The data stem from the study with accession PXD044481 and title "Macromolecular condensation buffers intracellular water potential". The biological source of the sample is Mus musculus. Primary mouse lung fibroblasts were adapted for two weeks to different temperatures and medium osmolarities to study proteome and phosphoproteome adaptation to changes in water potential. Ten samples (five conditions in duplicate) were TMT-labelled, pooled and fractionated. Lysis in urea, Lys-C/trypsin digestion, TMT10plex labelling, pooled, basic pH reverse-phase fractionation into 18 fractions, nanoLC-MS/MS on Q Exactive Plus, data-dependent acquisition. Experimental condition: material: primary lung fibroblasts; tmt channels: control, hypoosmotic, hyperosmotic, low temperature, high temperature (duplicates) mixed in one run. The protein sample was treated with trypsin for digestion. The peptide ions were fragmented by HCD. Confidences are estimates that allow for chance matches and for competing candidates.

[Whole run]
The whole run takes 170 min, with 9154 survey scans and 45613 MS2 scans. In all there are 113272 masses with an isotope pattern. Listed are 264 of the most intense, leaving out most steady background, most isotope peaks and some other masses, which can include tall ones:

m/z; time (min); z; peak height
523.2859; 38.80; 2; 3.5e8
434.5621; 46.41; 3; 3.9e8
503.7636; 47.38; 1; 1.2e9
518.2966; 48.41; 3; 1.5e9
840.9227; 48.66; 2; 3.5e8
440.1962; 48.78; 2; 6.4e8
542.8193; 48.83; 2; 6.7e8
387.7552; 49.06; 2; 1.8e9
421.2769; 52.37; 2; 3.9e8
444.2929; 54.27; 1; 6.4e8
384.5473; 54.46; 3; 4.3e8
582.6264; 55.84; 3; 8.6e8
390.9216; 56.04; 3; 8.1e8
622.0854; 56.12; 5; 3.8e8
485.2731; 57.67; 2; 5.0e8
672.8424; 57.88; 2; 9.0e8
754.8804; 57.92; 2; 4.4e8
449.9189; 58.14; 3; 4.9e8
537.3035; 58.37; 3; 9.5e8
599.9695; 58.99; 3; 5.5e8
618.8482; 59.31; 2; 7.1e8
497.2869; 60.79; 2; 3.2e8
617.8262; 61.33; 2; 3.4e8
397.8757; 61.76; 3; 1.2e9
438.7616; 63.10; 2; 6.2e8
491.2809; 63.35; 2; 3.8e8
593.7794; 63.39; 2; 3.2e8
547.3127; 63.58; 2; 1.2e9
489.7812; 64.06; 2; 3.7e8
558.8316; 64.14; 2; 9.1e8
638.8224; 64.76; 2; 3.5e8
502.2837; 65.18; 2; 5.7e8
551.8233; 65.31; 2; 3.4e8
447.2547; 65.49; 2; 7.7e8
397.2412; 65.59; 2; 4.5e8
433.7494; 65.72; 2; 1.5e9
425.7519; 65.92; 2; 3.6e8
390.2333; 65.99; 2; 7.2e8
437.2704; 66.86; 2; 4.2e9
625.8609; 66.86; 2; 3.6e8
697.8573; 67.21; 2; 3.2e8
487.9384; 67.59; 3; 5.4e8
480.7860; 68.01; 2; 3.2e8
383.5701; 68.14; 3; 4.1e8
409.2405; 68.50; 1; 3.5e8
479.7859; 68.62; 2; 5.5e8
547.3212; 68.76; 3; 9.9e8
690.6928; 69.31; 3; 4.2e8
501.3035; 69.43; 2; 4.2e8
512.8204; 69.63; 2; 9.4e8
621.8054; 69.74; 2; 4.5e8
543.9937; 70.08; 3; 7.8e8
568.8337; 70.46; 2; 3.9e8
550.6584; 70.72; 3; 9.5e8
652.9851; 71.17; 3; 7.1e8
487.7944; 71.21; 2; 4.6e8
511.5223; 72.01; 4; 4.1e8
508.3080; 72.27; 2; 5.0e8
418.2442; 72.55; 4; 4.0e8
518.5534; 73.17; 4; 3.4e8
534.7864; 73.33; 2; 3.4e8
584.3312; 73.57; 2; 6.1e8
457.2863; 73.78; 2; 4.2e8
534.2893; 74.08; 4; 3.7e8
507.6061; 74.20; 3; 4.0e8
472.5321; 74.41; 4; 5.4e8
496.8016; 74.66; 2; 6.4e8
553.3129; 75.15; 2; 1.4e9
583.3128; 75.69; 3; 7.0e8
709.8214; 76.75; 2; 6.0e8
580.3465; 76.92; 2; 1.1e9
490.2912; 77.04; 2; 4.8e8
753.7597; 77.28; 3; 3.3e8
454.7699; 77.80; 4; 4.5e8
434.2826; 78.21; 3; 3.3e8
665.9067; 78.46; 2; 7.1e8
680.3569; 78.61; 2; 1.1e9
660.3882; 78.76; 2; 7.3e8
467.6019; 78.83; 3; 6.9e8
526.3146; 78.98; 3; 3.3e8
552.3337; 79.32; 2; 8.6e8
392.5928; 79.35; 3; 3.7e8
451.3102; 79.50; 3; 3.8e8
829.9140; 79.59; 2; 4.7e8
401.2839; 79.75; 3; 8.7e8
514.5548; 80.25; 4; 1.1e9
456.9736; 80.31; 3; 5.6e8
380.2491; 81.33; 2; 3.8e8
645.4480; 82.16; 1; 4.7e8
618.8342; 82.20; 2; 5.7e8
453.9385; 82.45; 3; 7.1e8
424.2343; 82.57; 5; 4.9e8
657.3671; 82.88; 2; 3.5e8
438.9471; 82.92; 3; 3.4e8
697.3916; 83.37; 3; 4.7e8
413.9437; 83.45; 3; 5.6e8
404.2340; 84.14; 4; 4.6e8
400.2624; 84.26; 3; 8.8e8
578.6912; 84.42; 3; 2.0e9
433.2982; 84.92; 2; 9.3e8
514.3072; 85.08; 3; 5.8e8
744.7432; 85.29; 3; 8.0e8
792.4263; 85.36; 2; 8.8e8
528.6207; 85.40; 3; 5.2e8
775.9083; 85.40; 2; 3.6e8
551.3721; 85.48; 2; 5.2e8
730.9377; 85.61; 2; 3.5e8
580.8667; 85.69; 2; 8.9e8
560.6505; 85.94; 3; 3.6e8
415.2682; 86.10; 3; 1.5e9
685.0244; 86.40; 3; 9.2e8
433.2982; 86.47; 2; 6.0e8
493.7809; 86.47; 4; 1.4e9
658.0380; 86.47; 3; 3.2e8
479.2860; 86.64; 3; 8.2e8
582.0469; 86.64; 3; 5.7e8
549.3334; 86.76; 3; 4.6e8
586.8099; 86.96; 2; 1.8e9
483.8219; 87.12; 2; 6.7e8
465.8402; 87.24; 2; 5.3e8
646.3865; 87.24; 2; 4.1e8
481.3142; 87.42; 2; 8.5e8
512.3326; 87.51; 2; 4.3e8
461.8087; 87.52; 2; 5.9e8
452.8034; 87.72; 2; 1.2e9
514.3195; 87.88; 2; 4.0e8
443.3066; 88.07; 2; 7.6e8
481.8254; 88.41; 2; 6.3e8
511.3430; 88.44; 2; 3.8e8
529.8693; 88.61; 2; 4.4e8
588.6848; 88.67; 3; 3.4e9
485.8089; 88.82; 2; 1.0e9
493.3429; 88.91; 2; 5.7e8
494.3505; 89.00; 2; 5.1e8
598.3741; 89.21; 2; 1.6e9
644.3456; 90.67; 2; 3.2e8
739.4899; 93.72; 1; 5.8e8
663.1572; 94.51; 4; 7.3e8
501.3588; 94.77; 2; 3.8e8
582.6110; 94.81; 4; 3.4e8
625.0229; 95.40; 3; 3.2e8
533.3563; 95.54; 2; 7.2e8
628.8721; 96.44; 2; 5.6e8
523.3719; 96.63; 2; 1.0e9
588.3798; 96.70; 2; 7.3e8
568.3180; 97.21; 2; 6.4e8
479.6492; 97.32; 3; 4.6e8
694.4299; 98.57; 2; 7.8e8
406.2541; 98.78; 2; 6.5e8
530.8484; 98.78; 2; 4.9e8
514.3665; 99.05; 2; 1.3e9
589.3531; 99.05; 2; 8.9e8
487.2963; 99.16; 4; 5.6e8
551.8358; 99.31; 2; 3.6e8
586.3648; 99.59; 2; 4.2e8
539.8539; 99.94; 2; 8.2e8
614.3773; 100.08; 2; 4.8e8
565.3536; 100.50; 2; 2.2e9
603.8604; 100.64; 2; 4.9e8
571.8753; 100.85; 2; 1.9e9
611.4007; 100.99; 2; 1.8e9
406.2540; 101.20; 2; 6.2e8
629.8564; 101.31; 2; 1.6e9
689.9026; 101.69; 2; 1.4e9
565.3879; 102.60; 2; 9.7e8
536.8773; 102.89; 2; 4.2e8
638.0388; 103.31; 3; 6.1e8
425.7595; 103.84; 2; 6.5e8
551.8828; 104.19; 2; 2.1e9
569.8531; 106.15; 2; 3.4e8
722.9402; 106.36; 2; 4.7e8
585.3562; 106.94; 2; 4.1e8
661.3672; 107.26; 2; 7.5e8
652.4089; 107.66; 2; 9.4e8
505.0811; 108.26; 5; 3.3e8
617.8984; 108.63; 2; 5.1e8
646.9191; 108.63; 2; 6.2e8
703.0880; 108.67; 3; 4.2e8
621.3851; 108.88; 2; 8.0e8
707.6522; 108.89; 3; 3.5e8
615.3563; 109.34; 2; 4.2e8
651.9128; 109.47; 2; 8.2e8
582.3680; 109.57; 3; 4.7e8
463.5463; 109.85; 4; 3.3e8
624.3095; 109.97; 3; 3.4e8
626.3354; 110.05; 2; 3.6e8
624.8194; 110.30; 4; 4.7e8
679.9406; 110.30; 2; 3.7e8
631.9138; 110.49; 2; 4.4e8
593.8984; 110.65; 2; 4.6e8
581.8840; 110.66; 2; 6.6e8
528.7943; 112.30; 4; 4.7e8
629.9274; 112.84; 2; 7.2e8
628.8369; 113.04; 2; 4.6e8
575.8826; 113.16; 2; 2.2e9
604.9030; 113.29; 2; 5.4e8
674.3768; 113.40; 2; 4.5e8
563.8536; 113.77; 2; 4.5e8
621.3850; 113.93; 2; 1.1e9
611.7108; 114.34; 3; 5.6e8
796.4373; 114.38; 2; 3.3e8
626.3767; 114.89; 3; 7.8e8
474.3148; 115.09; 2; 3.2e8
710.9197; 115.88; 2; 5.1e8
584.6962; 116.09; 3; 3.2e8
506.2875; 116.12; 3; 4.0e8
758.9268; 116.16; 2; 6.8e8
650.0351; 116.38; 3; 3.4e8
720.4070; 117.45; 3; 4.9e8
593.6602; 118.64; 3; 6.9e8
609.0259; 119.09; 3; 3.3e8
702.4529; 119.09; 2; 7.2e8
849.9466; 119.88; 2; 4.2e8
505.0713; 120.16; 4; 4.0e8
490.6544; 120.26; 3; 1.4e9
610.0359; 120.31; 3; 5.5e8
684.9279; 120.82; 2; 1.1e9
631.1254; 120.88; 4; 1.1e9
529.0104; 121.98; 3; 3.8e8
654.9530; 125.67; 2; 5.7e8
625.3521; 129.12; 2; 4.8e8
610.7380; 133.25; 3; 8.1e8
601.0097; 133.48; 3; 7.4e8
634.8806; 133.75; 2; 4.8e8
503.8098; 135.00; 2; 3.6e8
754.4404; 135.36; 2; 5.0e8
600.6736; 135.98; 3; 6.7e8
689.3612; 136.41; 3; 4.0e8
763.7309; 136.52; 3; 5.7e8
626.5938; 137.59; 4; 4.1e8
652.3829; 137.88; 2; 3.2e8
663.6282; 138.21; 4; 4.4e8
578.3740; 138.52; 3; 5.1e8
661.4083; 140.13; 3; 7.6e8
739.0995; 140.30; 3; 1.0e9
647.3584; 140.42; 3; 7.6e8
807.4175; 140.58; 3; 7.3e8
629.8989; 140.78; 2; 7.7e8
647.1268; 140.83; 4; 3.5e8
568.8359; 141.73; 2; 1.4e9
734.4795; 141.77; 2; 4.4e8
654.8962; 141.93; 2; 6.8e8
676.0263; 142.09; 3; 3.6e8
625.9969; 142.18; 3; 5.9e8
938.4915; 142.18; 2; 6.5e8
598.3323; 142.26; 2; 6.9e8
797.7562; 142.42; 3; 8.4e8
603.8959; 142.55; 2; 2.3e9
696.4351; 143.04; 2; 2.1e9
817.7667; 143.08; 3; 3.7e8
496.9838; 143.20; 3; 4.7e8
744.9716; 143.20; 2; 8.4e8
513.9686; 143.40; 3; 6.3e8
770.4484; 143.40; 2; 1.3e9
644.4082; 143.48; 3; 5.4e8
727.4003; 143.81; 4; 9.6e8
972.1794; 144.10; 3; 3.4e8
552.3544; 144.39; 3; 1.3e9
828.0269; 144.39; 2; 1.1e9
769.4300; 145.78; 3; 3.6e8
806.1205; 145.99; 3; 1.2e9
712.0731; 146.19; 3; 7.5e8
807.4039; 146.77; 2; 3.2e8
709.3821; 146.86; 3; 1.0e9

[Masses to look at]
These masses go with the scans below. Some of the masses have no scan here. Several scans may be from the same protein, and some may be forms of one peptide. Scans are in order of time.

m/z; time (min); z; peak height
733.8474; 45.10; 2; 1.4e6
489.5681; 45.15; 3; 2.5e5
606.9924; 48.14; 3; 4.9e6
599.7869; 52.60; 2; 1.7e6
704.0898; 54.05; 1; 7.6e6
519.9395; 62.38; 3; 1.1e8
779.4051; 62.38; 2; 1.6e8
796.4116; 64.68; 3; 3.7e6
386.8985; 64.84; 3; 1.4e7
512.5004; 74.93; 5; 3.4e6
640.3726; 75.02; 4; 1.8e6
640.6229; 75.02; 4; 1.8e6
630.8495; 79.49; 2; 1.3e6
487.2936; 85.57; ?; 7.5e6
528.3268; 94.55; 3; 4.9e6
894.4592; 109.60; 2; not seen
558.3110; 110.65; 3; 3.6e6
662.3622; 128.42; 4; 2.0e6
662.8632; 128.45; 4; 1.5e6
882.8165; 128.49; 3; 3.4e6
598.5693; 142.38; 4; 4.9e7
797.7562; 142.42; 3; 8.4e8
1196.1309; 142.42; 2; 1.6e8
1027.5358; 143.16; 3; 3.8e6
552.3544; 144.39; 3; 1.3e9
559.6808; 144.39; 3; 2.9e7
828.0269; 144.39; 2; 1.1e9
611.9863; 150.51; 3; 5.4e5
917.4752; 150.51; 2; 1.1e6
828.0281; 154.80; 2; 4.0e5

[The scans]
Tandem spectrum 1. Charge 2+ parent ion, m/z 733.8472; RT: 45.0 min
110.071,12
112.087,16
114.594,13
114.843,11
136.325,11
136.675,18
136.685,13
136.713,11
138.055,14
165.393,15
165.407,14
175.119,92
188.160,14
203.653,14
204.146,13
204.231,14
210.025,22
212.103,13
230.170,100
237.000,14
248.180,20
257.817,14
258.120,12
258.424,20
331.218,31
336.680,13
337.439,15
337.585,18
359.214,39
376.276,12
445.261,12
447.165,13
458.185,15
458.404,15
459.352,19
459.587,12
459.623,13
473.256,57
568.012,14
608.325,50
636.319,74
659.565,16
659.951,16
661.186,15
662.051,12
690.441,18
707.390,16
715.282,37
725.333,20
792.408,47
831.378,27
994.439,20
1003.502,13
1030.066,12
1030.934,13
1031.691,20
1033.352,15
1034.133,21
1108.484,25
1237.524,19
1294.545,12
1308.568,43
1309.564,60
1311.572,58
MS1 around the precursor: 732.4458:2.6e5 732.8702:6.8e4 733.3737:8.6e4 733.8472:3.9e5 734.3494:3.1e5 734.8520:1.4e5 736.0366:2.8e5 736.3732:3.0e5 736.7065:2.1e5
Ion assignments: immonium R-NH3 112.087 | y1 175.119 | intact tag 230.170 | a1 331.218 | b1 359.214 | a2 445.261 | y3-NH3 447.165 | b2 473.256 | a3 608.325 | b3 636.319 | y6-NH3 715.282 | precursor-NH3^2 725.333 | b5 792.408 | y7 831.378 | y8 994.439 | b7 1003.502 | y9 1108.484
Suggested sequence: (+229.16)-ENYVGPNC(+57.02)ER (prob. 99%)

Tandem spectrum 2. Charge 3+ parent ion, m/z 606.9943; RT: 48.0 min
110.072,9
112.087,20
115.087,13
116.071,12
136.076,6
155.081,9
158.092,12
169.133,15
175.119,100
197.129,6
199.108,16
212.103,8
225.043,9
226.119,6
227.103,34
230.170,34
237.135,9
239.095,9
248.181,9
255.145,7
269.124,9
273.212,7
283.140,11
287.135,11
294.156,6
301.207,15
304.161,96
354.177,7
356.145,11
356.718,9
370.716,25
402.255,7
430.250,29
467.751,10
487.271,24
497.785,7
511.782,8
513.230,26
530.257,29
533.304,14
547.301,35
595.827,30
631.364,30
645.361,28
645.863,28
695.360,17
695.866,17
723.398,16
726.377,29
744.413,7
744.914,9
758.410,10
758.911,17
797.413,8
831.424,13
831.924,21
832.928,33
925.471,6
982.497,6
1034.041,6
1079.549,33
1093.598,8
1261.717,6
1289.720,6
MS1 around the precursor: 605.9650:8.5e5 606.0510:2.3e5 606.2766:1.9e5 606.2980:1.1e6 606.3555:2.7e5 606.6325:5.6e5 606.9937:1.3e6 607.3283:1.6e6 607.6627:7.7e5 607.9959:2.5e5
Ion assignments: immonium R-NH3 112.087 | int GP 155.081 | y1-NH3 158.092 | int PV-CO 169.133 | y1 175.119 | int PV 197.129 | int PE-CO 199.108 | int PGG 212.103 | int PE 227.103 | intact tag 230.170 | a1 273.212 | int PGGA 283.140 | y2-NH3 287.135 | b1 301.207 | y2 304.161 | int PGGAA 354.177 | int PEE 356.145 | b5^2 370.716 | a2 402.255 | b2 430.250 | b8-NH3^2 467.751 | b3 487.271 | b9^2 511.782 | y4-NH3 513.230 | y4 530.257 | b10^2 547.301 | b11^2 595.827 | b12^2 645.361 | b12^2 isotope 645.863 | y14^2 695.360 | y14^2 isotope 695.866 | b5-NH3 723.398 | y6 726.377 | b14^2 758.410 | b14^2 isotope 758.911 | y7 797.413 | y9 925.471 | y10 982.497 | y11 1079.549 | b10 1093.598 | a12 1261.717 | b12 1289.720
Suggested sequence: (+229.16)-AEGPRPGGAAPVPEER (prob. 99%)

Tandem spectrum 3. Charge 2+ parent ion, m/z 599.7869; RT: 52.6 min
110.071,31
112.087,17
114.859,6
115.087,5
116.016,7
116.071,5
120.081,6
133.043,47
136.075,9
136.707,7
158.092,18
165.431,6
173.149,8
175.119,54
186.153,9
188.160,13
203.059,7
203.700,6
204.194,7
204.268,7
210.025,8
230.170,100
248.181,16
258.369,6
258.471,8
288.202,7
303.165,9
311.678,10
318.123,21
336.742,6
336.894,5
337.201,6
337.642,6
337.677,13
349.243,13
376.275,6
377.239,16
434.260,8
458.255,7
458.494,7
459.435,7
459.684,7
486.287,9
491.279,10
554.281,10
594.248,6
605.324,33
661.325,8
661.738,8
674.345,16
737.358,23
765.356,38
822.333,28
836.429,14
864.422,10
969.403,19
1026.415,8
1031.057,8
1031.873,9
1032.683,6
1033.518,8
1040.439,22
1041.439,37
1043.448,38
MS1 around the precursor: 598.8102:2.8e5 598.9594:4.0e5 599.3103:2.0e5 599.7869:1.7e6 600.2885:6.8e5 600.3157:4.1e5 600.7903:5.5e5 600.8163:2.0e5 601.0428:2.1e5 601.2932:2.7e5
Ion assignments: immonium R-NH3 112.087 | immonium F 120.081 | immonium C(cam) 133.043 | y1-NH3 158.092 | y1 175.119 | intact tag 230.170 | y2-NH3 318.123 | a1 349.243 | b1 377.239 | b2 434.260 | b3 491.279 | y4 594.248 | b4 605.324 | a5 737.358 | b5 765.356 | y7 822.333 | a6 836.429 | b6 864.422
Suggested sequence: (+229.16)-FGGNC(+57.02)VC(+57.02)R (prob. 99%)

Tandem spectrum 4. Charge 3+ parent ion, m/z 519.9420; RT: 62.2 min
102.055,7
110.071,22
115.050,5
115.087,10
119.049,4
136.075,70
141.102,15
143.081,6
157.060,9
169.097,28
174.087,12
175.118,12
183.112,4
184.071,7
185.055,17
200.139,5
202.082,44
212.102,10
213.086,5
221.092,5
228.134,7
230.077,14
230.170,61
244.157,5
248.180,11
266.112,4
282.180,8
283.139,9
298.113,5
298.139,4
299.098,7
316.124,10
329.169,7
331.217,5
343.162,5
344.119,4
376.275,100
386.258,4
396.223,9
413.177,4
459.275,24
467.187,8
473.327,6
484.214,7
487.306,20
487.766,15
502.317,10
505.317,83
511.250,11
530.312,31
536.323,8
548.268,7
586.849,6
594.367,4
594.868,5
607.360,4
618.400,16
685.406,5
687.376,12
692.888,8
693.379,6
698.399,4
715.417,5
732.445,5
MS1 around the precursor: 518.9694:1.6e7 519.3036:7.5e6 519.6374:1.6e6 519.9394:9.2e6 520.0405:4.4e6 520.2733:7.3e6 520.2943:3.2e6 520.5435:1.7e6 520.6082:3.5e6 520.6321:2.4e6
Ion assignments: immonium E 102.055 | a2 174.087 | b2-H2O 184.071 | b2-NH3 185.055 | b2 202.082 | intact tag 230.170 | y2-H2O^2 244.157 | int PAL 282.180 | int NPA 283.139 | b3-H2O 298.113 | b3-NH3 299.098 | b3 316.124 | int LND 343.162 | int NDN 344.119 | y1 376.275 | int NPAL 396.223 | b4 413.177 | b5-NH3 467.187 | b5 484.214 | y2-H2O 487.306 | y2 505.317 | int PALND 511.250 | y3 618.400 | y4-NH3 715.417 | y4 732.445
Suggested sequence: NSNPALNDNLEK(+229.16) (prob. 99%)

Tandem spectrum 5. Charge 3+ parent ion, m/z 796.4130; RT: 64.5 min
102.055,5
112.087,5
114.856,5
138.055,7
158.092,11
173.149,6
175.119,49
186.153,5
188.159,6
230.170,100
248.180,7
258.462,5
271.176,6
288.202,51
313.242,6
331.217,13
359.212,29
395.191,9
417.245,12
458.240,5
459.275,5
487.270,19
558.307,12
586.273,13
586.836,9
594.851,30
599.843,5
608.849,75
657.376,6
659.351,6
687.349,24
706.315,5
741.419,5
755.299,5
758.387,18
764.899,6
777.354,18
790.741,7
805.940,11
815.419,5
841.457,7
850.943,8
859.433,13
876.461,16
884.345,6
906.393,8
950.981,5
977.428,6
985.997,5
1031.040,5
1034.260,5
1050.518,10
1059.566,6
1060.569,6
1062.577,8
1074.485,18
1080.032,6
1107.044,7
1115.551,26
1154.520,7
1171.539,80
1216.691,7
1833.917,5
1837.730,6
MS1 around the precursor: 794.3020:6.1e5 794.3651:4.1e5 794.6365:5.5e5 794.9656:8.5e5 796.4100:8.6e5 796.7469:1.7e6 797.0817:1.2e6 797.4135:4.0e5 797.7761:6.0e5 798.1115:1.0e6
Ion assignments: immonium E 102.055 | immonium R-NH3 112.087 | y1-NH3 158.092 | y1 175.119 | intact tag 230.170 | y2-NH3 271.176 | y2 288.202 | a1 331.217 | b1 359.212 | int PPAE 395.191 | y3 417.245 | a2 459.275 | b2 487.270 | b3 558.307 | y10^2 586.273 | b7-H2O^2 599.843 | b7^2 608.849 | b8^2 657.376 | a4 659.351 | b4 687.349 | y5 706.315 | b10^2 741.419 | b5 758.387 | y11^2 764.899 | y6 777.354 | precursor-NH3^3 790.741 | b11^2 805.940 | y12^2 815.419 | b12^2 841.457 | y13^2 850.943 | b6 859.433 | y7 906.393 | y15^2 950.981 | y8 977.428 | b14^2 985.997 | b15^2 1050.518 | y9 1074.485 | y10-NH3 1154.520 | y10 1171.539 | b7 1216.691
Suggested sequence: (+229.16)-EQAEATK(+229.16)PPAEAC(+57.02)EELR (prob. 99%)

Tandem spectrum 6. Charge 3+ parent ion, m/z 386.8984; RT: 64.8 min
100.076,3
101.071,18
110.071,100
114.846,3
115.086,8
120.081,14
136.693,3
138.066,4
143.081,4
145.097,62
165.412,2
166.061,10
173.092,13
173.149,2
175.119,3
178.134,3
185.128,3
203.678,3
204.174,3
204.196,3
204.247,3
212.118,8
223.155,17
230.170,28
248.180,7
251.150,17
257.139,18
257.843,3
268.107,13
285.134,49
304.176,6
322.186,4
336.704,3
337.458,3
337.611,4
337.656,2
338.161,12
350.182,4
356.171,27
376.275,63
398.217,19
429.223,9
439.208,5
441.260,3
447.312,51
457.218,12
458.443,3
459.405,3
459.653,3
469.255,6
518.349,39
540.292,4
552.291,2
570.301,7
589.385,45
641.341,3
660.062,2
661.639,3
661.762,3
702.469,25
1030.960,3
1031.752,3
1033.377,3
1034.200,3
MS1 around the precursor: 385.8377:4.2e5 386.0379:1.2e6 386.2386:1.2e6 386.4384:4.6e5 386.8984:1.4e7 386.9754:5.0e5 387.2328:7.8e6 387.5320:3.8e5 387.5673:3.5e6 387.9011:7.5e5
Ion assignments: immonium H 110.071 | int AA-CO 115.086 | immonium F 120.081 | int AA 143.081 | a2 145.097 | b2 173.092 | int LA 185.128 | int HL-CO 223.155 | intact tag 230.170 | int HL 251.150 | int FH-CO 257.139 | int FH 285.134 | int HLA 322.186 | int AFH 356.171 | y1 376.275 | int FHL 398.217 | a4 429.223 | b4-H2O 439.208 | y2 447.312 | b4 457.218 | int AFHL 469.255 | y3 518.349 | b5-H2O 552.291 | b5 570.301 | y4 589.385 | b6 641.341 | y5 702.469
Suggested sequence: TAFHLAAAK(+229.16) (prob. 99%)

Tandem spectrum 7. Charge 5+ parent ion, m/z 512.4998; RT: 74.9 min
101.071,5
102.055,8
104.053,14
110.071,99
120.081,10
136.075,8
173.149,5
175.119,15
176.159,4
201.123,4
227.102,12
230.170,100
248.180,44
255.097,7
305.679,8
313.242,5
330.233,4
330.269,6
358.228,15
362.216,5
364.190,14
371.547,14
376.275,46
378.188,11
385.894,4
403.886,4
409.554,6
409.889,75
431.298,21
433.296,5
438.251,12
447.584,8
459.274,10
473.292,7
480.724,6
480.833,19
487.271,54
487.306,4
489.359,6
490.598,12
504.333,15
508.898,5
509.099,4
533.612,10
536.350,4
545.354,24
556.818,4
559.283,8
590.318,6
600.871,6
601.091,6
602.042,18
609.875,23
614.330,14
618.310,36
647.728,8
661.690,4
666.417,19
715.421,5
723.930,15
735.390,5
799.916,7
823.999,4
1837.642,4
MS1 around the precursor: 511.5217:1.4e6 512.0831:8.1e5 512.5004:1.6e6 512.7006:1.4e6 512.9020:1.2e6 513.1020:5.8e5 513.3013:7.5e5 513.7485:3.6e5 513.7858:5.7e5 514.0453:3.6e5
Ion assignments: immonium Q 101.071 | immonium E 102.055 | immonium M 104.053 | immonium H 110.071 | intact tag 230.170 | a1 330.233 | b1 358.228 | b5^3 371.547 | y1 376.275 | b4^2 378.188 | b6^3 409.889 | y3^2 431.298 | b7^3 447.584 | a2 459.274 | int K(+229.16)D 473.292 | y4^2 480.833 | b2 487.271 | y2-NH3 487.306 | b8^3 490.598 | y2 504.333 | precursor-H2O^5 508.898 | precursor-NH3^5 509.099 | b9^3 533.612 | y5-H2O^2 536.350 | y5^2 545.354 | b5^2 556.818 | a3 590.318 | y6-H2O^2 600.871 | y9^3 602.042 | y6^2 609.875 | b6^2 614.330 | b3 618.310 | y10^3 647.728 | y7^2 666.417 | y8-NH3^2 715.421 | y8^2 723.930 | b8^2 735.390 | b9^2 799.916
Suggested sequence: (+229.16)-QEMHK(+229.16)DLEEVK(+229.16)QK(+229.16) (prob. 99%)

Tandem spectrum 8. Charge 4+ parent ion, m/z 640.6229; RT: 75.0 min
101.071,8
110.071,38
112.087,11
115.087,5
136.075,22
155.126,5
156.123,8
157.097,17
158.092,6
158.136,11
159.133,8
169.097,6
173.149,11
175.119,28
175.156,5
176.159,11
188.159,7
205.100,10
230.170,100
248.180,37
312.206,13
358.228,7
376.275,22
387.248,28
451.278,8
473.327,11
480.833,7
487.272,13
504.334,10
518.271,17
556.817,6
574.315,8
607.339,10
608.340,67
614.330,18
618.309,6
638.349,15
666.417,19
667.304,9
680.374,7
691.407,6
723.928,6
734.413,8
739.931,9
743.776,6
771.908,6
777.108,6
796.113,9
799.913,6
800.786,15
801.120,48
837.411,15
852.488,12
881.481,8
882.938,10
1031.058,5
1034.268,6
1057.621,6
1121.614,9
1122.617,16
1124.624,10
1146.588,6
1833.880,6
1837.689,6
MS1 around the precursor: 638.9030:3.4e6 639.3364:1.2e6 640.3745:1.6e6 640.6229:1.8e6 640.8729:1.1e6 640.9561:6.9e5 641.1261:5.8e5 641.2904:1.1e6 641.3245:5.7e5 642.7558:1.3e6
Ion assignments: immonium Q 101.071 | immonium H 110.071 | intact tag 230.170 | b1 358.228 | y1 376.275 | y4^2 480.833 | b2 487.272 | y2 504.334 | b5^2 556.817 | b6^2 614.330 | b3 618.309 | y7^2 666.417 | y11^3 691.407 | y8^2 723.928 | b9^2 799.913
Suggested sequence: (+229.16)-QEMHK(+229.16)DLEEVK(+229.16)QK(+229.16) via the M+1 peak (prob. 99%)

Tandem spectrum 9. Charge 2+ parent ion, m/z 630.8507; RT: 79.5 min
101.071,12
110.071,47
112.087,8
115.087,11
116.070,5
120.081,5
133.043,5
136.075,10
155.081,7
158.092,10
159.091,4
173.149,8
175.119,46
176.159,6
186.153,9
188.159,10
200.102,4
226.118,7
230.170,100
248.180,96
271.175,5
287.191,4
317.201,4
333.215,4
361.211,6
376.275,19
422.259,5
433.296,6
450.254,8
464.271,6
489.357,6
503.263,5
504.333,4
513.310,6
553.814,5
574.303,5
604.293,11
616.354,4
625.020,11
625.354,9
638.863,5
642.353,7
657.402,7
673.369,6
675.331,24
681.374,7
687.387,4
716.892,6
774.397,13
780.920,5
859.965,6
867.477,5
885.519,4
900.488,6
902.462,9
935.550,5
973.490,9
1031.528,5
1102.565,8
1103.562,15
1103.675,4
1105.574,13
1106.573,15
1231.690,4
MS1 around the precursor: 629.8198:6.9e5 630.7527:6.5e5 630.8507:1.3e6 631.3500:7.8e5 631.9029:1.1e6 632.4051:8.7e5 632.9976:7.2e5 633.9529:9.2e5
Ion assignments: immonium Q 101.071 | immonium R-NH3 112.087 | y1-NH3 158.092 | y1 175.119 | intact tag 230.170 | y2-NH3 271.175 | a1 333.215 | b1 361.211 | b3 604.293 | y6 657.402 | b4 675.331 | b5 774.397 | y8 900.488 | b6 902.462 | b7 973.490
Suggested sequence: (+229.16)-MNEAVQALR (prob. 99%)

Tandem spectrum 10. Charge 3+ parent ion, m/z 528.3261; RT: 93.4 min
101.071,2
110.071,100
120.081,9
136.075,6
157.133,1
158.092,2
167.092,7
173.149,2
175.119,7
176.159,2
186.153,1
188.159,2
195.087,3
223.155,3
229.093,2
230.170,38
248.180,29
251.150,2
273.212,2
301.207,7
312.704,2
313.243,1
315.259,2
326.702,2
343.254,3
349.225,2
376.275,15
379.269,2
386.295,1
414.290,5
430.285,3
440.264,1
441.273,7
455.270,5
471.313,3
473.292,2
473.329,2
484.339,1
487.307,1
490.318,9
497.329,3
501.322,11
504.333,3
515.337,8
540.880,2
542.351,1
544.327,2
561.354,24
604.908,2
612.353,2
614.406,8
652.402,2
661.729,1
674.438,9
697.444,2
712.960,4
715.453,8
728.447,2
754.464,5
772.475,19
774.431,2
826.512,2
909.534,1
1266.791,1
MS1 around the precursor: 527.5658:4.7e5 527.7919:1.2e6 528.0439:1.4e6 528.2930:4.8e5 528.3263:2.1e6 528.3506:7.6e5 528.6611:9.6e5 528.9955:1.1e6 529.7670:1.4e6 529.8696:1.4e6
Ion assignments: immonium H 110.071 | int GH-CO 167.092 | int GH 195.087 | int HL-CO 223.155 | intact tag 230.170 | int HL 251.150 | a1 315.259 | b1 343.254 | y1 376.275 | b2 430.285 | b7^2 455.270 | y2-NH3 473.292 | a3 473.329 | y2 490.318 | b3 501.322 | y3-NH3 544.327 | y3 561.354 | y10-NH3^2 612.353 | b4 614.406 | y4 674.438 | b5-H2O 697.444 | b5 715.453 | b6-H2O 754.464 | b6 772.475 | b7 909.534
Suggested sequence: (+229.16)-ISALTGHLANK(+229.16) (prob. 99%)

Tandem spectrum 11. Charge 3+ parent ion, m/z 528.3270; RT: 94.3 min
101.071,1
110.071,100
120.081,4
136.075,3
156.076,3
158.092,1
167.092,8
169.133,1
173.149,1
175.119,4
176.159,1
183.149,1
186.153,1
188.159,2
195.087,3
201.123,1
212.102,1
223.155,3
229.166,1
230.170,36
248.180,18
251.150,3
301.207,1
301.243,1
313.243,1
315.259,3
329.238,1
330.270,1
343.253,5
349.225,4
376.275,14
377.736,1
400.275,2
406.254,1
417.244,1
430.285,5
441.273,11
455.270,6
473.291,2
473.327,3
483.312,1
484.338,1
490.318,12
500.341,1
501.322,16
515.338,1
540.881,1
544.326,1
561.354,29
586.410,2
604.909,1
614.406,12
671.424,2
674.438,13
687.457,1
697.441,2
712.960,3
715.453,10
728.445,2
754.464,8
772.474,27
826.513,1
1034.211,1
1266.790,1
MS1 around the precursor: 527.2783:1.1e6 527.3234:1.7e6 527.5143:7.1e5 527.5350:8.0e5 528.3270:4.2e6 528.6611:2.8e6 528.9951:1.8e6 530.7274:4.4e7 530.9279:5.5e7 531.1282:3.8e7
Same precursor as scan 10. The peaks in common include that scan's b4, b5, b6, b7^2, y1, y2, y3 and y4.
Ion assignments: immonium H 110.071 | int GH-CO 167.092 | int GH 195.087 | int HL-CO 223.155 | intact tag 230.170 | int HL 251.150 | a1 315.259 | b1 343.253 | y1 376.275 | y5^2 406.254 | b2 430.285 | b7^2 455.270 | y2-NH3 473.291 | a3 473.327 | b3-H2O 483.312 | y2 490.318 | b3 501.322 | y3-NH3 544.326 | y3 561.354 | a4 586.410 | b4 614.406 | y4 674.438 | a5 687.457 | b5-H2O 697.441 | b5 715.453 | b6-H2O 754.464 | b6 772.474
Suggested sequence: (+229.16)-ISALTGHLANK(+229.16) (prob. 99%)

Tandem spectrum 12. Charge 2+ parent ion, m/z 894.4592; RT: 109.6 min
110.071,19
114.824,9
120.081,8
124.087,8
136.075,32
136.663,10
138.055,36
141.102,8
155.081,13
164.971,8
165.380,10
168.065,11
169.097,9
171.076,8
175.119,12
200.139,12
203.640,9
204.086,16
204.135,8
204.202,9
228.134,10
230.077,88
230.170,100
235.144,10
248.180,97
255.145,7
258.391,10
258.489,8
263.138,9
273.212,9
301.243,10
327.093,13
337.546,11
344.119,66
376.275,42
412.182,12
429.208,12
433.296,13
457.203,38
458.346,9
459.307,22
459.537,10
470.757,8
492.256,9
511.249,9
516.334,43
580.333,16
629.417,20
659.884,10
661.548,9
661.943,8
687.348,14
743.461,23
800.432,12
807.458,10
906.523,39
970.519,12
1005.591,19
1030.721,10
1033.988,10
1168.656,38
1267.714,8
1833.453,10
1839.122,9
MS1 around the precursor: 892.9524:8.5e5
Ion assignments: immonium Y 136.075 | b2 230.077 | intact tag 230.170 | b3-NH3 327.093 | b3 344.119 | y1 376.275 | a4 429.208 | b4 457.203 | y3-CH4SO 516.334 | y3 580.333 | y4-CH4SO 629.417 | y5-CH4SO 743.461 | y5 807.458 | y6-CH4SO 906.523 | y6 970.519 | y7-CH4SO 1005.591 | y8-CH4SO 1168.656
Suggested sequence: NDNLVYVYNLGM(+15.99)K(+229.16) (prob. 98%)

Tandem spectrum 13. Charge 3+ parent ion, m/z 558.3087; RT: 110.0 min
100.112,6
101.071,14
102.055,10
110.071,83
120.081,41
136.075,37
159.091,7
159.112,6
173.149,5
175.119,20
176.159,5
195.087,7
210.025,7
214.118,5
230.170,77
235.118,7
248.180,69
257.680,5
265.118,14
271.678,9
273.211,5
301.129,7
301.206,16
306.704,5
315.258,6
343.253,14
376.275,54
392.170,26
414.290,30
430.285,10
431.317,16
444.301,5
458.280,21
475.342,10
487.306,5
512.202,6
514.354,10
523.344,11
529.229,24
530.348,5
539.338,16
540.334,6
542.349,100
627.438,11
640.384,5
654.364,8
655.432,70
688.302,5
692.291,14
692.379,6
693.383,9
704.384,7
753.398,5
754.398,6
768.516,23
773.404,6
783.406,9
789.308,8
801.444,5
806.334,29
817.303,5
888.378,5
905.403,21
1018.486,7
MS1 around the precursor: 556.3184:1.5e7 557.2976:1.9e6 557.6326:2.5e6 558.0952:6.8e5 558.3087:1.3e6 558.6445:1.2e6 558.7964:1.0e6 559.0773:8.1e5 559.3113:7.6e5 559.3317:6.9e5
Ion assignments: immonium Q 101.071 | immonium H 110.071 | immonium Y 136.075 | y1 175.119 | int HG 195.087 | int VN 214.118 | intact tag 230.170 | y4^2 265.118 | a1 273.211 | int YH 301.129 | b1 301.206 | y3 392.170 | b2 414.290 | y4-NH3 512.202 | a3 514.354 | y4 529.229 | b3 542.349 | a4 627.438 | b4 655.432 | y5 692.291 | b5 768.516 | y6-NH3 789.308 | y6 806.334 | y7-NH3 888.378 | y7 905.403 | y8 1018.486
Suggested sequence: (+229.16)-ALQLLVNYHGC(+57.02)R (prob. 99%)

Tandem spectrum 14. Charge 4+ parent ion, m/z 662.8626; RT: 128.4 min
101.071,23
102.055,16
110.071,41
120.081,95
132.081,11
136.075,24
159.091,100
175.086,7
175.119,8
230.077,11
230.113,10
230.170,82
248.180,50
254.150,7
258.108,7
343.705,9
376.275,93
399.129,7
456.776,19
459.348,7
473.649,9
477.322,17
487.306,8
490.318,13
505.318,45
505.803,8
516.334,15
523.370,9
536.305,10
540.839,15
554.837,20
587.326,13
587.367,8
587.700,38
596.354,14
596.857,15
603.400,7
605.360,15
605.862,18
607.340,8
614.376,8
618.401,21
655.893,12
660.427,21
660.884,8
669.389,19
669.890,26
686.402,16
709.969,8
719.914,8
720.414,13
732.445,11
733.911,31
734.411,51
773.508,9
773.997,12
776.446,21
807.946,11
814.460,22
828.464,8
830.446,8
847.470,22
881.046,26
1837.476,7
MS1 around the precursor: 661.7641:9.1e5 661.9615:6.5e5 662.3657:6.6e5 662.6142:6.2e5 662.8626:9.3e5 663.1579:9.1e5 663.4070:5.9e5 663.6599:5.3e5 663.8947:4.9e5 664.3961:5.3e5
Ion assignments: immonium Q 101.071 | immonium E 102.055 | immonium F 120.081 | immonium W 159.091 | int DN 230.077 | int TQ 230.113 | intact tag 230.170 | int GPV 254.150 | int EQ 258.108 | y1 376.275 | b6^2 456.776 | y2-H2O 487.306 | y2 505.318 | b8^2 554.837 | b9-H2O^2 596.354 | b9-H2O^2 isotope 596.857 | b9^2 605.360 | b9^2 isotope 605.862 | b3 614.376 | y3 618.401 | b10^2 669.389 | b10^2 isotope 669.890 | y4 732.445 | b11^2 733.911 | b11^2 isotope 734.411 | y5-NH3 830.446 | y5 847.470
Suggested sequence: (+229.16)-VREQLGPVTQEFWDNLEK(+229.16) via the M+2 peak (prob. 99%)

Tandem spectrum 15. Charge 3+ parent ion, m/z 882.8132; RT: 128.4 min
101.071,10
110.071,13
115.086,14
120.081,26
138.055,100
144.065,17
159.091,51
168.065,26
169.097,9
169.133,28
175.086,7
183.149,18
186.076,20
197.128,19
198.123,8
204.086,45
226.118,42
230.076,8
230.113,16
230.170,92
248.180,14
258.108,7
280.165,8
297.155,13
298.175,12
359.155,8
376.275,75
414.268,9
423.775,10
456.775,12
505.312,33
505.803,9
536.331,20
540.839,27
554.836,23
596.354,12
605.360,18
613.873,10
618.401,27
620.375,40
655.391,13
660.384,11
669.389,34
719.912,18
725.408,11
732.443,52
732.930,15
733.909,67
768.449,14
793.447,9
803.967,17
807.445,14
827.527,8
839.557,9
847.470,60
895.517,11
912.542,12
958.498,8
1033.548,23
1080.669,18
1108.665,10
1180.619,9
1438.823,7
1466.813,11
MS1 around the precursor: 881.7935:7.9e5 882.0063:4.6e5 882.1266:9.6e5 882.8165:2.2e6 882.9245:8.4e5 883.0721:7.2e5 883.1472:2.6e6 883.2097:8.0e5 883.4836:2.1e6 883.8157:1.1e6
Ion assignments: immonium Q 101.071 | immonium F 120.081 | immonium W 159.091 | int PV-CO 169.133 | int PV 197.128 | int DN 230.076 | int TQ 230.113 | intact tag 230.170 | int EQ 258.108 | int PVT-H2O 280.165 | int PVT 298.175 | int TQE 359.155 | y1 376.275 | b6^2 456.775 | y2 505.312 | b8^2 554.836 | b9-H2O^2 596.354 | b9^2 605.360 | y3 618.401 | b10-H2O^2 660.384 | b10^2 669.389 | b4-NH3 725.408 | y4 732.443 | b11^2 733.909 | b12^2 807.445 | y5 847.470 | b6-NH3 895.517 | b6 912.542 | y6 1033.548 | a8 1080.669 | b8 1108.665 | y7 1180.619 | a11 1438.823 | b11 1466.813
Suggested sequence: (+229.16)-VREQLGPVTQEFWDNLEK(+229.16) (prob. 99%)

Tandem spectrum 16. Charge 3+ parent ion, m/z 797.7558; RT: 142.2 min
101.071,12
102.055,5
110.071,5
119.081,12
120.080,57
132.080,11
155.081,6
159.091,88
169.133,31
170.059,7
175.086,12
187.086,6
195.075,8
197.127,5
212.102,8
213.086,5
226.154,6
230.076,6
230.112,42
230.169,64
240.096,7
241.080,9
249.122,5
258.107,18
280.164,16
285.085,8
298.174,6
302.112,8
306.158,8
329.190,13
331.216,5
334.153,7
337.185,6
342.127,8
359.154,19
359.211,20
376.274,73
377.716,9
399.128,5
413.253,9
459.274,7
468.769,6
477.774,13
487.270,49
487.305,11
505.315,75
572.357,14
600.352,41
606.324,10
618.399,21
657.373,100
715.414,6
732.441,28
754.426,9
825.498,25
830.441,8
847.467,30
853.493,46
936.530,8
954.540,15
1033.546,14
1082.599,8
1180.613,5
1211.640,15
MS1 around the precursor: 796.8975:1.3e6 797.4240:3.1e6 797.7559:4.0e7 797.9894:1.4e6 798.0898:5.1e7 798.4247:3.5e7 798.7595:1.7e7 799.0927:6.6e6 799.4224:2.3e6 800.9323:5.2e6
Compared with scan 15, this peptide measures about 255.17 Da lighter. The peaks in common include that scan's y1, y2, y3, y4, y5, y6 and y7. Shifted by that mass: scan 15's b6 to 657.373 (b4 here), b8 to 853.493 (b6 here), b11 to 1211.640 (b9 here).
Ion assignments: immonium Q 101.071 | immonium E 102.055 | immonium F 120.080 | int GP 155.081 | immonium W 159.091 | int PV-CO 169.133 | int PV 197.127 | int TQ-H2O 212.102 | int DN 230.076 | int TQ 230.112 | intact tag 230.169 | int QE-H2O 240.096 | int QE 258.107 | int PVT-H2O 280.164 | int PVT 298.174 | int WD 302.112 | int FW-CO 306.158 | a1 331.216 | int FW 334.153 | int TQE 359.154 | b1 359.211 | y1 376.274 | a2 459.274 | b2 487.270 | y2-H2O 487.305 | y2 505.315 | a3 572.357 | b3 600.352 | y3 618.399 | b4 657.373 | y4-NH3 715.414 | y4 732.441 | b5 754.426 | a6 825.498 | y5-NH3 830.441 | y5 847.467 | b6 853.493 | b7-H2O 936.530 | b7 954.540 | y6 1033.546 | b8 1082.599 | y7 1180.613 | b9 1211.640
Suggested sequence: (+229.16)-EQLGPVTQEFWDNLEK(+229.16) (prob. 99%)

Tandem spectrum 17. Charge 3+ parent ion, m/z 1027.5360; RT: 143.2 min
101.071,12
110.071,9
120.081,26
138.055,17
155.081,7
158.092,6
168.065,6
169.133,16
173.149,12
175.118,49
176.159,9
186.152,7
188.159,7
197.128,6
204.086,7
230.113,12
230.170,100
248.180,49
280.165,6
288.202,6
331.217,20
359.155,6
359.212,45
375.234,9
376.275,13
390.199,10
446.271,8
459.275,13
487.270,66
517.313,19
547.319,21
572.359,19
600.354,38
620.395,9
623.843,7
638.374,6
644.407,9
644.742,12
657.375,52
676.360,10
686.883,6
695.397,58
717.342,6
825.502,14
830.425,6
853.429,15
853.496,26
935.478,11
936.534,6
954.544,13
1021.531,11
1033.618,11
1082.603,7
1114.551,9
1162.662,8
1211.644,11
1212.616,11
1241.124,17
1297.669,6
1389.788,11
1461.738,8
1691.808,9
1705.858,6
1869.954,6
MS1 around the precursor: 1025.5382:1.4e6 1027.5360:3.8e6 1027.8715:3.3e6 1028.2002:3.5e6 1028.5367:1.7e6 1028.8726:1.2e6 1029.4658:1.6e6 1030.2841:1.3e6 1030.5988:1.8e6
Relative to scan 16, the neutral mass is about 689.34 Da heavier. The peaks in common include that scan's b1, b2, b3, b4, b6, b7, b8 and b9. Shifted by that mass: scan 16's y7 to 1869.954 (y13 here).
Ion assignments: immonium Q 101.071 | immonium F 120.081 | int GP 155.081 | y1-NH3 158.092 | int PV-CO 169.133 | y1 175.118 | int PV 197.128 | int TQ 230.113 | intact tag 230.170 | y2 288.202 | a1 331.217 | int TQE 359.155 | b1 359.212 | y3 375.234 | y4 446.271 | a2 459.275 | b2 487.270 | y7^2 517.313 | y5 547.319 | a3 572.359 | b3 600.354 | y9^2 638.374 | b4 657.375 | y6 676.360 | y10-NH3^2 686.883 | y10^2 695.397 | a6 825.502 | y12-NH3^2 853.429 | b6 853.496 | y13^2 935.478 | b7-H2O 936.534 | b7 954.544 | precursor-H2O^3 1021.531 | y7 1033.618 | b8 1082.603 | y16^2 1114.551 | y8 1162.662 | b9 1211.644 | y18^2 1212.616 | y19^2 1241.124 | y20^2 1297.669 | y10 1389.788 | b12 1691.808 | y12-NH3 1705.858 | y13 1869.954
Suggested sequence: (+229.16)-EQLGPVTQEFW(+31.99)DNLEK(+229.16)ETASLR (prob. 85%) / something unlisted (prob. 15%)

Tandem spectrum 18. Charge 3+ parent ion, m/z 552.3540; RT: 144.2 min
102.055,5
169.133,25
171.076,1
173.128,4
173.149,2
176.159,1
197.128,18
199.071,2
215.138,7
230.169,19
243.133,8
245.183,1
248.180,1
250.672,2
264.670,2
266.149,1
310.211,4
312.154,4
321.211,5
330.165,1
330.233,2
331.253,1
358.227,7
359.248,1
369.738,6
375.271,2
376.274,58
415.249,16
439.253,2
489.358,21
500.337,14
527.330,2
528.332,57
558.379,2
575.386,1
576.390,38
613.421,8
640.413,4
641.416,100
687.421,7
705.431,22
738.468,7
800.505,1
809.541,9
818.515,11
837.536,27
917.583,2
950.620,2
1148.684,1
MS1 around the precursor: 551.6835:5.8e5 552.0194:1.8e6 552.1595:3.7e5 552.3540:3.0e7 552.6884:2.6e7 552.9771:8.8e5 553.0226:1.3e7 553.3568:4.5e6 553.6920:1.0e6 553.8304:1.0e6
Ion assignments: immonium E 102.055 | int PV-CO 169.133 | int PV 197.128 | int LE-CO 215.138 | intact tag 230.169 | int LE 243.133 | y2^2 245.183 | int LPV 310.211 | int LES-H2O 312.154 | int LES 330.165 | a1 330.233 | b1 358.227 | y1-NH3 359.248 | y1 376.274 | b2 415.249 | int PVLE 439.253 | y2 489.358 | a3 500.337 | b3 528.332 | y3-H2O 558.379 | y3 576.390 | a4 613.421 | y10-H2O^2 640.413 | b4 641.416 | y4-H2O 687.421 | y4 705.431 | b5 738.468 | y5-H2O 800.505 | a6 809.541 | y5 818.515 | b6 837.536 | y6 917.583 | b7 950.620 | b9-H2O 1148.684
Suggested sequence: (+229.16)-QGLLPVLESLK(+229.16) (prob. 99%)

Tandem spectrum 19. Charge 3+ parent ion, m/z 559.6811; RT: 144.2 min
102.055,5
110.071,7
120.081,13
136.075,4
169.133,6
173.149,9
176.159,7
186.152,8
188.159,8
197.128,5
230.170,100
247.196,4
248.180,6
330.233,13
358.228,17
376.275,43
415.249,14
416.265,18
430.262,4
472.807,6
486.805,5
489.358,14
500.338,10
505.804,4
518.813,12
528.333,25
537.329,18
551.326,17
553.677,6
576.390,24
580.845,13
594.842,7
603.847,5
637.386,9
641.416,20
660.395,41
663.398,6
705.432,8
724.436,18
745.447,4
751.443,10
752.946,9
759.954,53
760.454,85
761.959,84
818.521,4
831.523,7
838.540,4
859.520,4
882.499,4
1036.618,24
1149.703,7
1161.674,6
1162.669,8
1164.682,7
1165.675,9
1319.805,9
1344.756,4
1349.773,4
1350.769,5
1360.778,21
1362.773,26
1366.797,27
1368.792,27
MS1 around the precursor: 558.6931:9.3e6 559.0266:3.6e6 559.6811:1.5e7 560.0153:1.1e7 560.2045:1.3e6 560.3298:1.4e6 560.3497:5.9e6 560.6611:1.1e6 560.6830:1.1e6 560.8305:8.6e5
Ion assignments: -
Suggested sequence: none found

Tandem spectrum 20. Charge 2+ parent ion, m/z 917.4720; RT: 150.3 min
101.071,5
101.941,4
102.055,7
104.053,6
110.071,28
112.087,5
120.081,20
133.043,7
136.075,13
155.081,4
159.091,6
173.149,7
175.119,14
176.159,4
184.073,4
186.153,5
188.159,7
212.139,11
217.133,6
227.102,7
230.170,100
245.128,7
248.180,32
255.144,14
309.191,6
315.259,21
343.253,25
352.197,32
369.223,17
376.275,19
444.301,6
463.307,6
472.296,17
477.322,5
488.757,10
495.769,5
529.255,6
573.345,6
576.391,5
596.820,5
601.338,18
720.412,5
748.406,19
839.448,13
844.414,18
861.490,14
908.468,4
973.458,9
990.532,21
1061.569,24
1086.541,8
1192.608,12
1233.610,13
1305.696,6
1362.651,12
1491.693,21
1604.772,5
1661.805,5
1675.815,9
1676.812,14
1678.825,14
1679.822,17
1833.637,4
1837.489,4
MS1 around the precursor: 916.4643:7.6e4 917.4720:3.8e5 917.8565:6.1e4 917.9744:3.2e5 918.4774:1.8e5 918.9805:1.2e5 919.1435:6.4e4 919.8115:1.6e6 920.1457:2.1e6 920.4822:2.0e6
Ion assignments: immonium E 102.055 | immonium M 104.053 | immonium R-NH3 112.087 | immonium F 120.081 | immonium C(cam) 133.043 | y1 175.119 | intact tag 230.170 | y2-NH3 255.144 | a1 315.259 | b1 343.253 | y3-NH3 352.197 | y3 369.223 | a2 444.301 | b2 472.296 | y4 529.255 | a3 573.345 | b3 601.338 | a4 720.412 | b4 748.406 | y7 844.414 | b5 861.490 | precursor-H2O^2 908.468 | y8 973.458 | b6 990.532 | b7 1061.569 | y9 1086.541 | b8 1192.608 | y10 1233.610 | b9 1305.696 | y11 1362.651 | y12 1491.693
Suggested sequence: (+229.16)-IEEFLEAMLC(+57.02)PPR (prob. 99%)

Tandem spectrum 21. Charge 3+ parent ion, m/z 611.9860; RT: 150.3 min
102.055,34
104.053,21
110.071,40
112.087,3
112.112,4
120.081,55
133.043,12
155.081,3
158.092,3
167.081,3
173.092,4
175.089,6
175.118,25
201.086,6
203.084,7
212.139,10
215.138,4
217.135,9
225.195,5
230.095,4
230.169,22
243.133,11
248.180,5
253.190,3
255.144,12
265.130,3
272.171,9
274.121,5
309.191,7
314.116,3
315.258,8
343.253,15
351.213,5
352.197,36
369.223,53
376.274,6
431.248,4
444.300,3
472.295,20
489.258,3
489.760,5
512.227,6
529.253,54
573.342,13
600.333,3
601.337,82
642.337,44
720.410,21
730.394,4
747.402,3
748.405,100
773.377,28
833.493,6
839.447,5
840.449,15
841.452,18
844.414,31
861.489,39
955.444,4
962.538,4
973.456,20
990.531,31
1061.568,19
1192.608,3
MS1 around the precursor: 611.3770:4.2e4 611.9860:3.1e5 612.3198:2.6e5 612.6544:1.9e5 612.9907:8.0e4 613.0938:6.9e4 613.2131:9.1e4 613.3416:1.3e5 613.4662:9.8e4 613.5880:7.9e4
The same neutral mass as scan 20, in a different charge state and at about the same time. Shared peaks include scan 20's b6, b7, b8, y1, y3, y4, y7 and y8.
Ion assignments: immonium E 102.055 | immonium M 104.053 | immonium R-NH3 112.087 | immonium F 120.081 | immonium C(cam) 133.043 | y1-NH3 158.092 | int EA-CO 173.092 | int AM-CO 175.089 | y1 175.118 | int EA 201.086 | int AM 203.084 | int LE-CO 215.138 | intact tag 230.169 | int LE 243.133 | y2-NH3 255.144 | y4^2 265.130 | y2 272.171 | int LC(+57.02) 274.121 | a1 315.258 | b1 343.253 | y3-H2O 351.213 | y3-NH3 352.197 | y3 369.223 | a2 444.300 | b2 472.295 | y4-NH3 512.227 | y4 529.253 | a3 573.342 | b3 601.337 | y5 642.337 | a4 720.410 | b4-H2O 730.394 | b4 748.405 | y6 773.377 | a5 833.493 | y7 844.414 | b5 861.489 | y8-H2O 955.444 | a6 962.538 | y8 973.456 | b6 990.531 | b7 1061.568 | b8 1192.608
Suggested sequence: (+229.16)-IEEFLEAMLC(+57.02)PPR (prob. 99%)

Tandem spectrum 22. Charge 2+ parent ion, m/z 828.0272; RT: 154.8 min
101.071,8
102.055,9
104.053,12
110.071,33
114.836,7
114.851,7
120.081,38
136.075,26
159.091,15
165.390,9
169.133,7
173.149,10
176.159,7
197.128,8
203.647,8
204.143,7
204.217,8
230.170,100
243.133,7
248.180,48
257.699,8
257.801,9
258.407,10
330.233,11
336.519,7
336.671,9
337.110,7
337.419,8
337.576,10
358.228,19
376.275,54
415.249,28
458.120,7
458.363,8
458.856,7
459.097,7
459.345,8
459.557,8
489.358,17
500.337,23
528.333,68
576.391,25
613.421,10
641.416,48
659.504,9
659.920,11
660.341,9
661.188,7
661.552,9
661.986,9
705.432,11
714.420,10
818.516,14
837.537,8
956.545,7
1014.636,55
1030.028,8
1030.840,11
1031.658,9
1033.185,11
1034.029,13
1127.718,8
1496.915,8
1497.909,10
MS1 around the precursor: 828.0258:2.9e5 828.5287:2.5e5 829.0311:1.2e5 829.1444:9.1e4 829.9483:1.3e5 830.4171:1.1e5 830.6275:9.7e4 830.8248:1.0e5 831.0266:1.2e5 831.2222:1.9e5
Same neutral mass as scan 18, at another charge, but 11 min later. Recurring here: scan 18's b3, b4, b6, y1, y2, y3, y4 and y5.
Ion assignments: immonium Q 101.071 | immonium E 102.055 | intact tag 230.170 | a1 330.233 | b1 358.228 | y1 376.275 | b2 415.249 | y2 489.358 | a3 500.337 | b3 528.333 | y3 576.391 | a4 613.421 | b4 641.416 | y4 705.432 | y5 818.516 | b6 837.537 | y7 1014.636 | y8 1127.718
Suggested sequence: (+229.16)-QGLLPVLESLK(+229.16) (prob. 99%)

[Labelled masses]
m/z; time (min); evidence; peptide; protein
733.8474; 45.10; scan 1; (+229.16)-ENYVGPNC(+57.02)ER; Lama4
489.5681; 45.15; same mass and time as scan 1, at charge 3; (+229.16)-ENYVGPNC(+57.02)ER; Lama4
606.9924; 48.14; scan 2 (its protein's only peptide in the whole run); (+229.16)-AEGPRPGGAAPVPEER; Rab34 (rests on one peptide)
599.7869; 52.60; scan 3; (+229.16)-FGGNC(+57.02)VC(+57.02)R; Asap2
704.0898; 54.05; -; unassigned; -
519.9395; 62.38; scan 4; NSNPALNDNLEK(+229.16); Clic1
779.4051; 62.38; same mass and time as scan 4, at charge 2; NSNPALNDNLEK(+229.16); Clic1
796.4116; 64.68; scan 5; (+229.16)-EQAEATK(+229.16)PPAEAC(+57.02)EELR; Rai14
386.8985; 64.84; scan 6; TAFHLAAAK(+229.16); Rai14
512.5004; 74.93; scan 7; (+229.16)-QEMHK(+229.16)DLEEVK(+229.16)QK(+229.16); APOA1 of Bos taurus, a contaminant
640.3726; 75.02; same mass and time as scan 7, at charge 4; (+229.16)-QEMHK(+229.16)DLEEVK(+229.16)QK(+229.16); APOA1 of Bos taurus, a contaminant
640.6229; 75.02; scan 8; (+229.16)-QEMHK(+229.16)DLEEVK(+229.16)QK(+229.16) via the M+1 peak; APOA1 of Bos taurus, a contaminant
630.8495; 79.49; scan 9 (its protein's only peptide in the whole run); (+229.16)-MNEAVQALR; Gmip (rests on one peptide)
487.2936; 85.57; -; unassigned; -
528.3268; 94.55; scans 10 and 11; (+229.16)-ISALTGHLANK(+229.16); Rai14
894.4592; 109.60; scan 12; NDNLVYVYNLGM(+15.99)K(+229.16); Lama4
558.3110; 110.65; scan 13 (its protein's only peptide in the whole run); (+229.16)-ALQLLVNYHGC(+57.02)R; Ttpal (rests on one peptide)
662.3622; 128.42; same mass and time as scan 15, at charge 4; (+229.16)-VREQLGPVTQEFWDNLEK(+229.16); APOA1 of Bos taurus, a contaminant
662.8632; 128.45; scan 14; (+229.16)-VREQLGPVTQEFWDNLEK(+229.16) via the M+2 peak; APOA1 of Bos taurus, a contaminant
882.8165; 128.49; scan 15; (+229.16)-VREQLGPVTQEFWDNLEK(+229.16); APOA1 of Bos taurus, a contaminant
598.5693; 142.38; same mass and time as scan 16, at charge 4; (+229.16)-EQLGPVTQEFWDNLEK(+229.16); APOA1 of Bos taurus, a contaminant
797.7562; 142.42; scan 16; (+229.16)-EQLGPVTQEFWDNLEK(+229.16); APOA1 of Bos taurus, a contaminant
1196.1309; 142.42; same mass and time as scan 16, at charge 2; (+229.16)-EQLGPVTQEFWDNLEK(+229.16); APOA1 of Bos taurus, a contaminant
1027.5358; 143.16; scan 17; (+229.16)-EQLGPVTQEFW(+31.99)DNLEK(+229.16)ETASLR; APOA1 of Bos taurus, a contaminant
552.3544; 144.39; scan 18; (+229.16)-QGLLPVLESLK(+229.16); APOA1 of Bos taurus, a contaminant
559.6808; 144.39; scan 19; unassigned; -
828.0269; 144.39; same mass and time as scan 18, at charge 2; (+229.16)-QGLLPVLESLK(+229.16); APOA1 of Bos taurus, a contaminant
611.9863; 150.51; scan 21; (+229.16)-IEEFLEAMLC(+57.02)PPR; Clic1
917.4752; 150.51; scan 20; (+229.16)-IEEFLEAMLC(+57.02)PPR; Clic1
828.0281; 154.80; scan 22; (+229.16)-QGLLPVLESLK(+229.16); APOA1 of Bos taurus, a contaminant

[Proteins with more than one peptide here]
- Scans 1 and 12: 2 peptides of Laminin subunit alpha-4 (Lama4, P97927). These scans cover residues 159-168 and 896-908 of its 1816 residues.
- Scans 4, 20 and 21: 2 peptides of Chloride intracellular channel protein 1 (Clic1, Q9Z1Q5). These scans cover residues 80-92 and 120-131 of its 241 residues.
- Scans 5, 6, 10 and 11: 3 peptides of Ankycorbin (Rai14, Q9EP71). These scans cover residues 55-63, 564-580 and 750-760 of its 979 residues.
- Scans 7, 8, 14, 15, 16, 17, 18 and 22: 5 peptides of Apolipoprotein A-I (APOA1, P15497, Bos taurus), a common contaminant. These scans cover residues 83-119 and 238-248 of its 265 residues.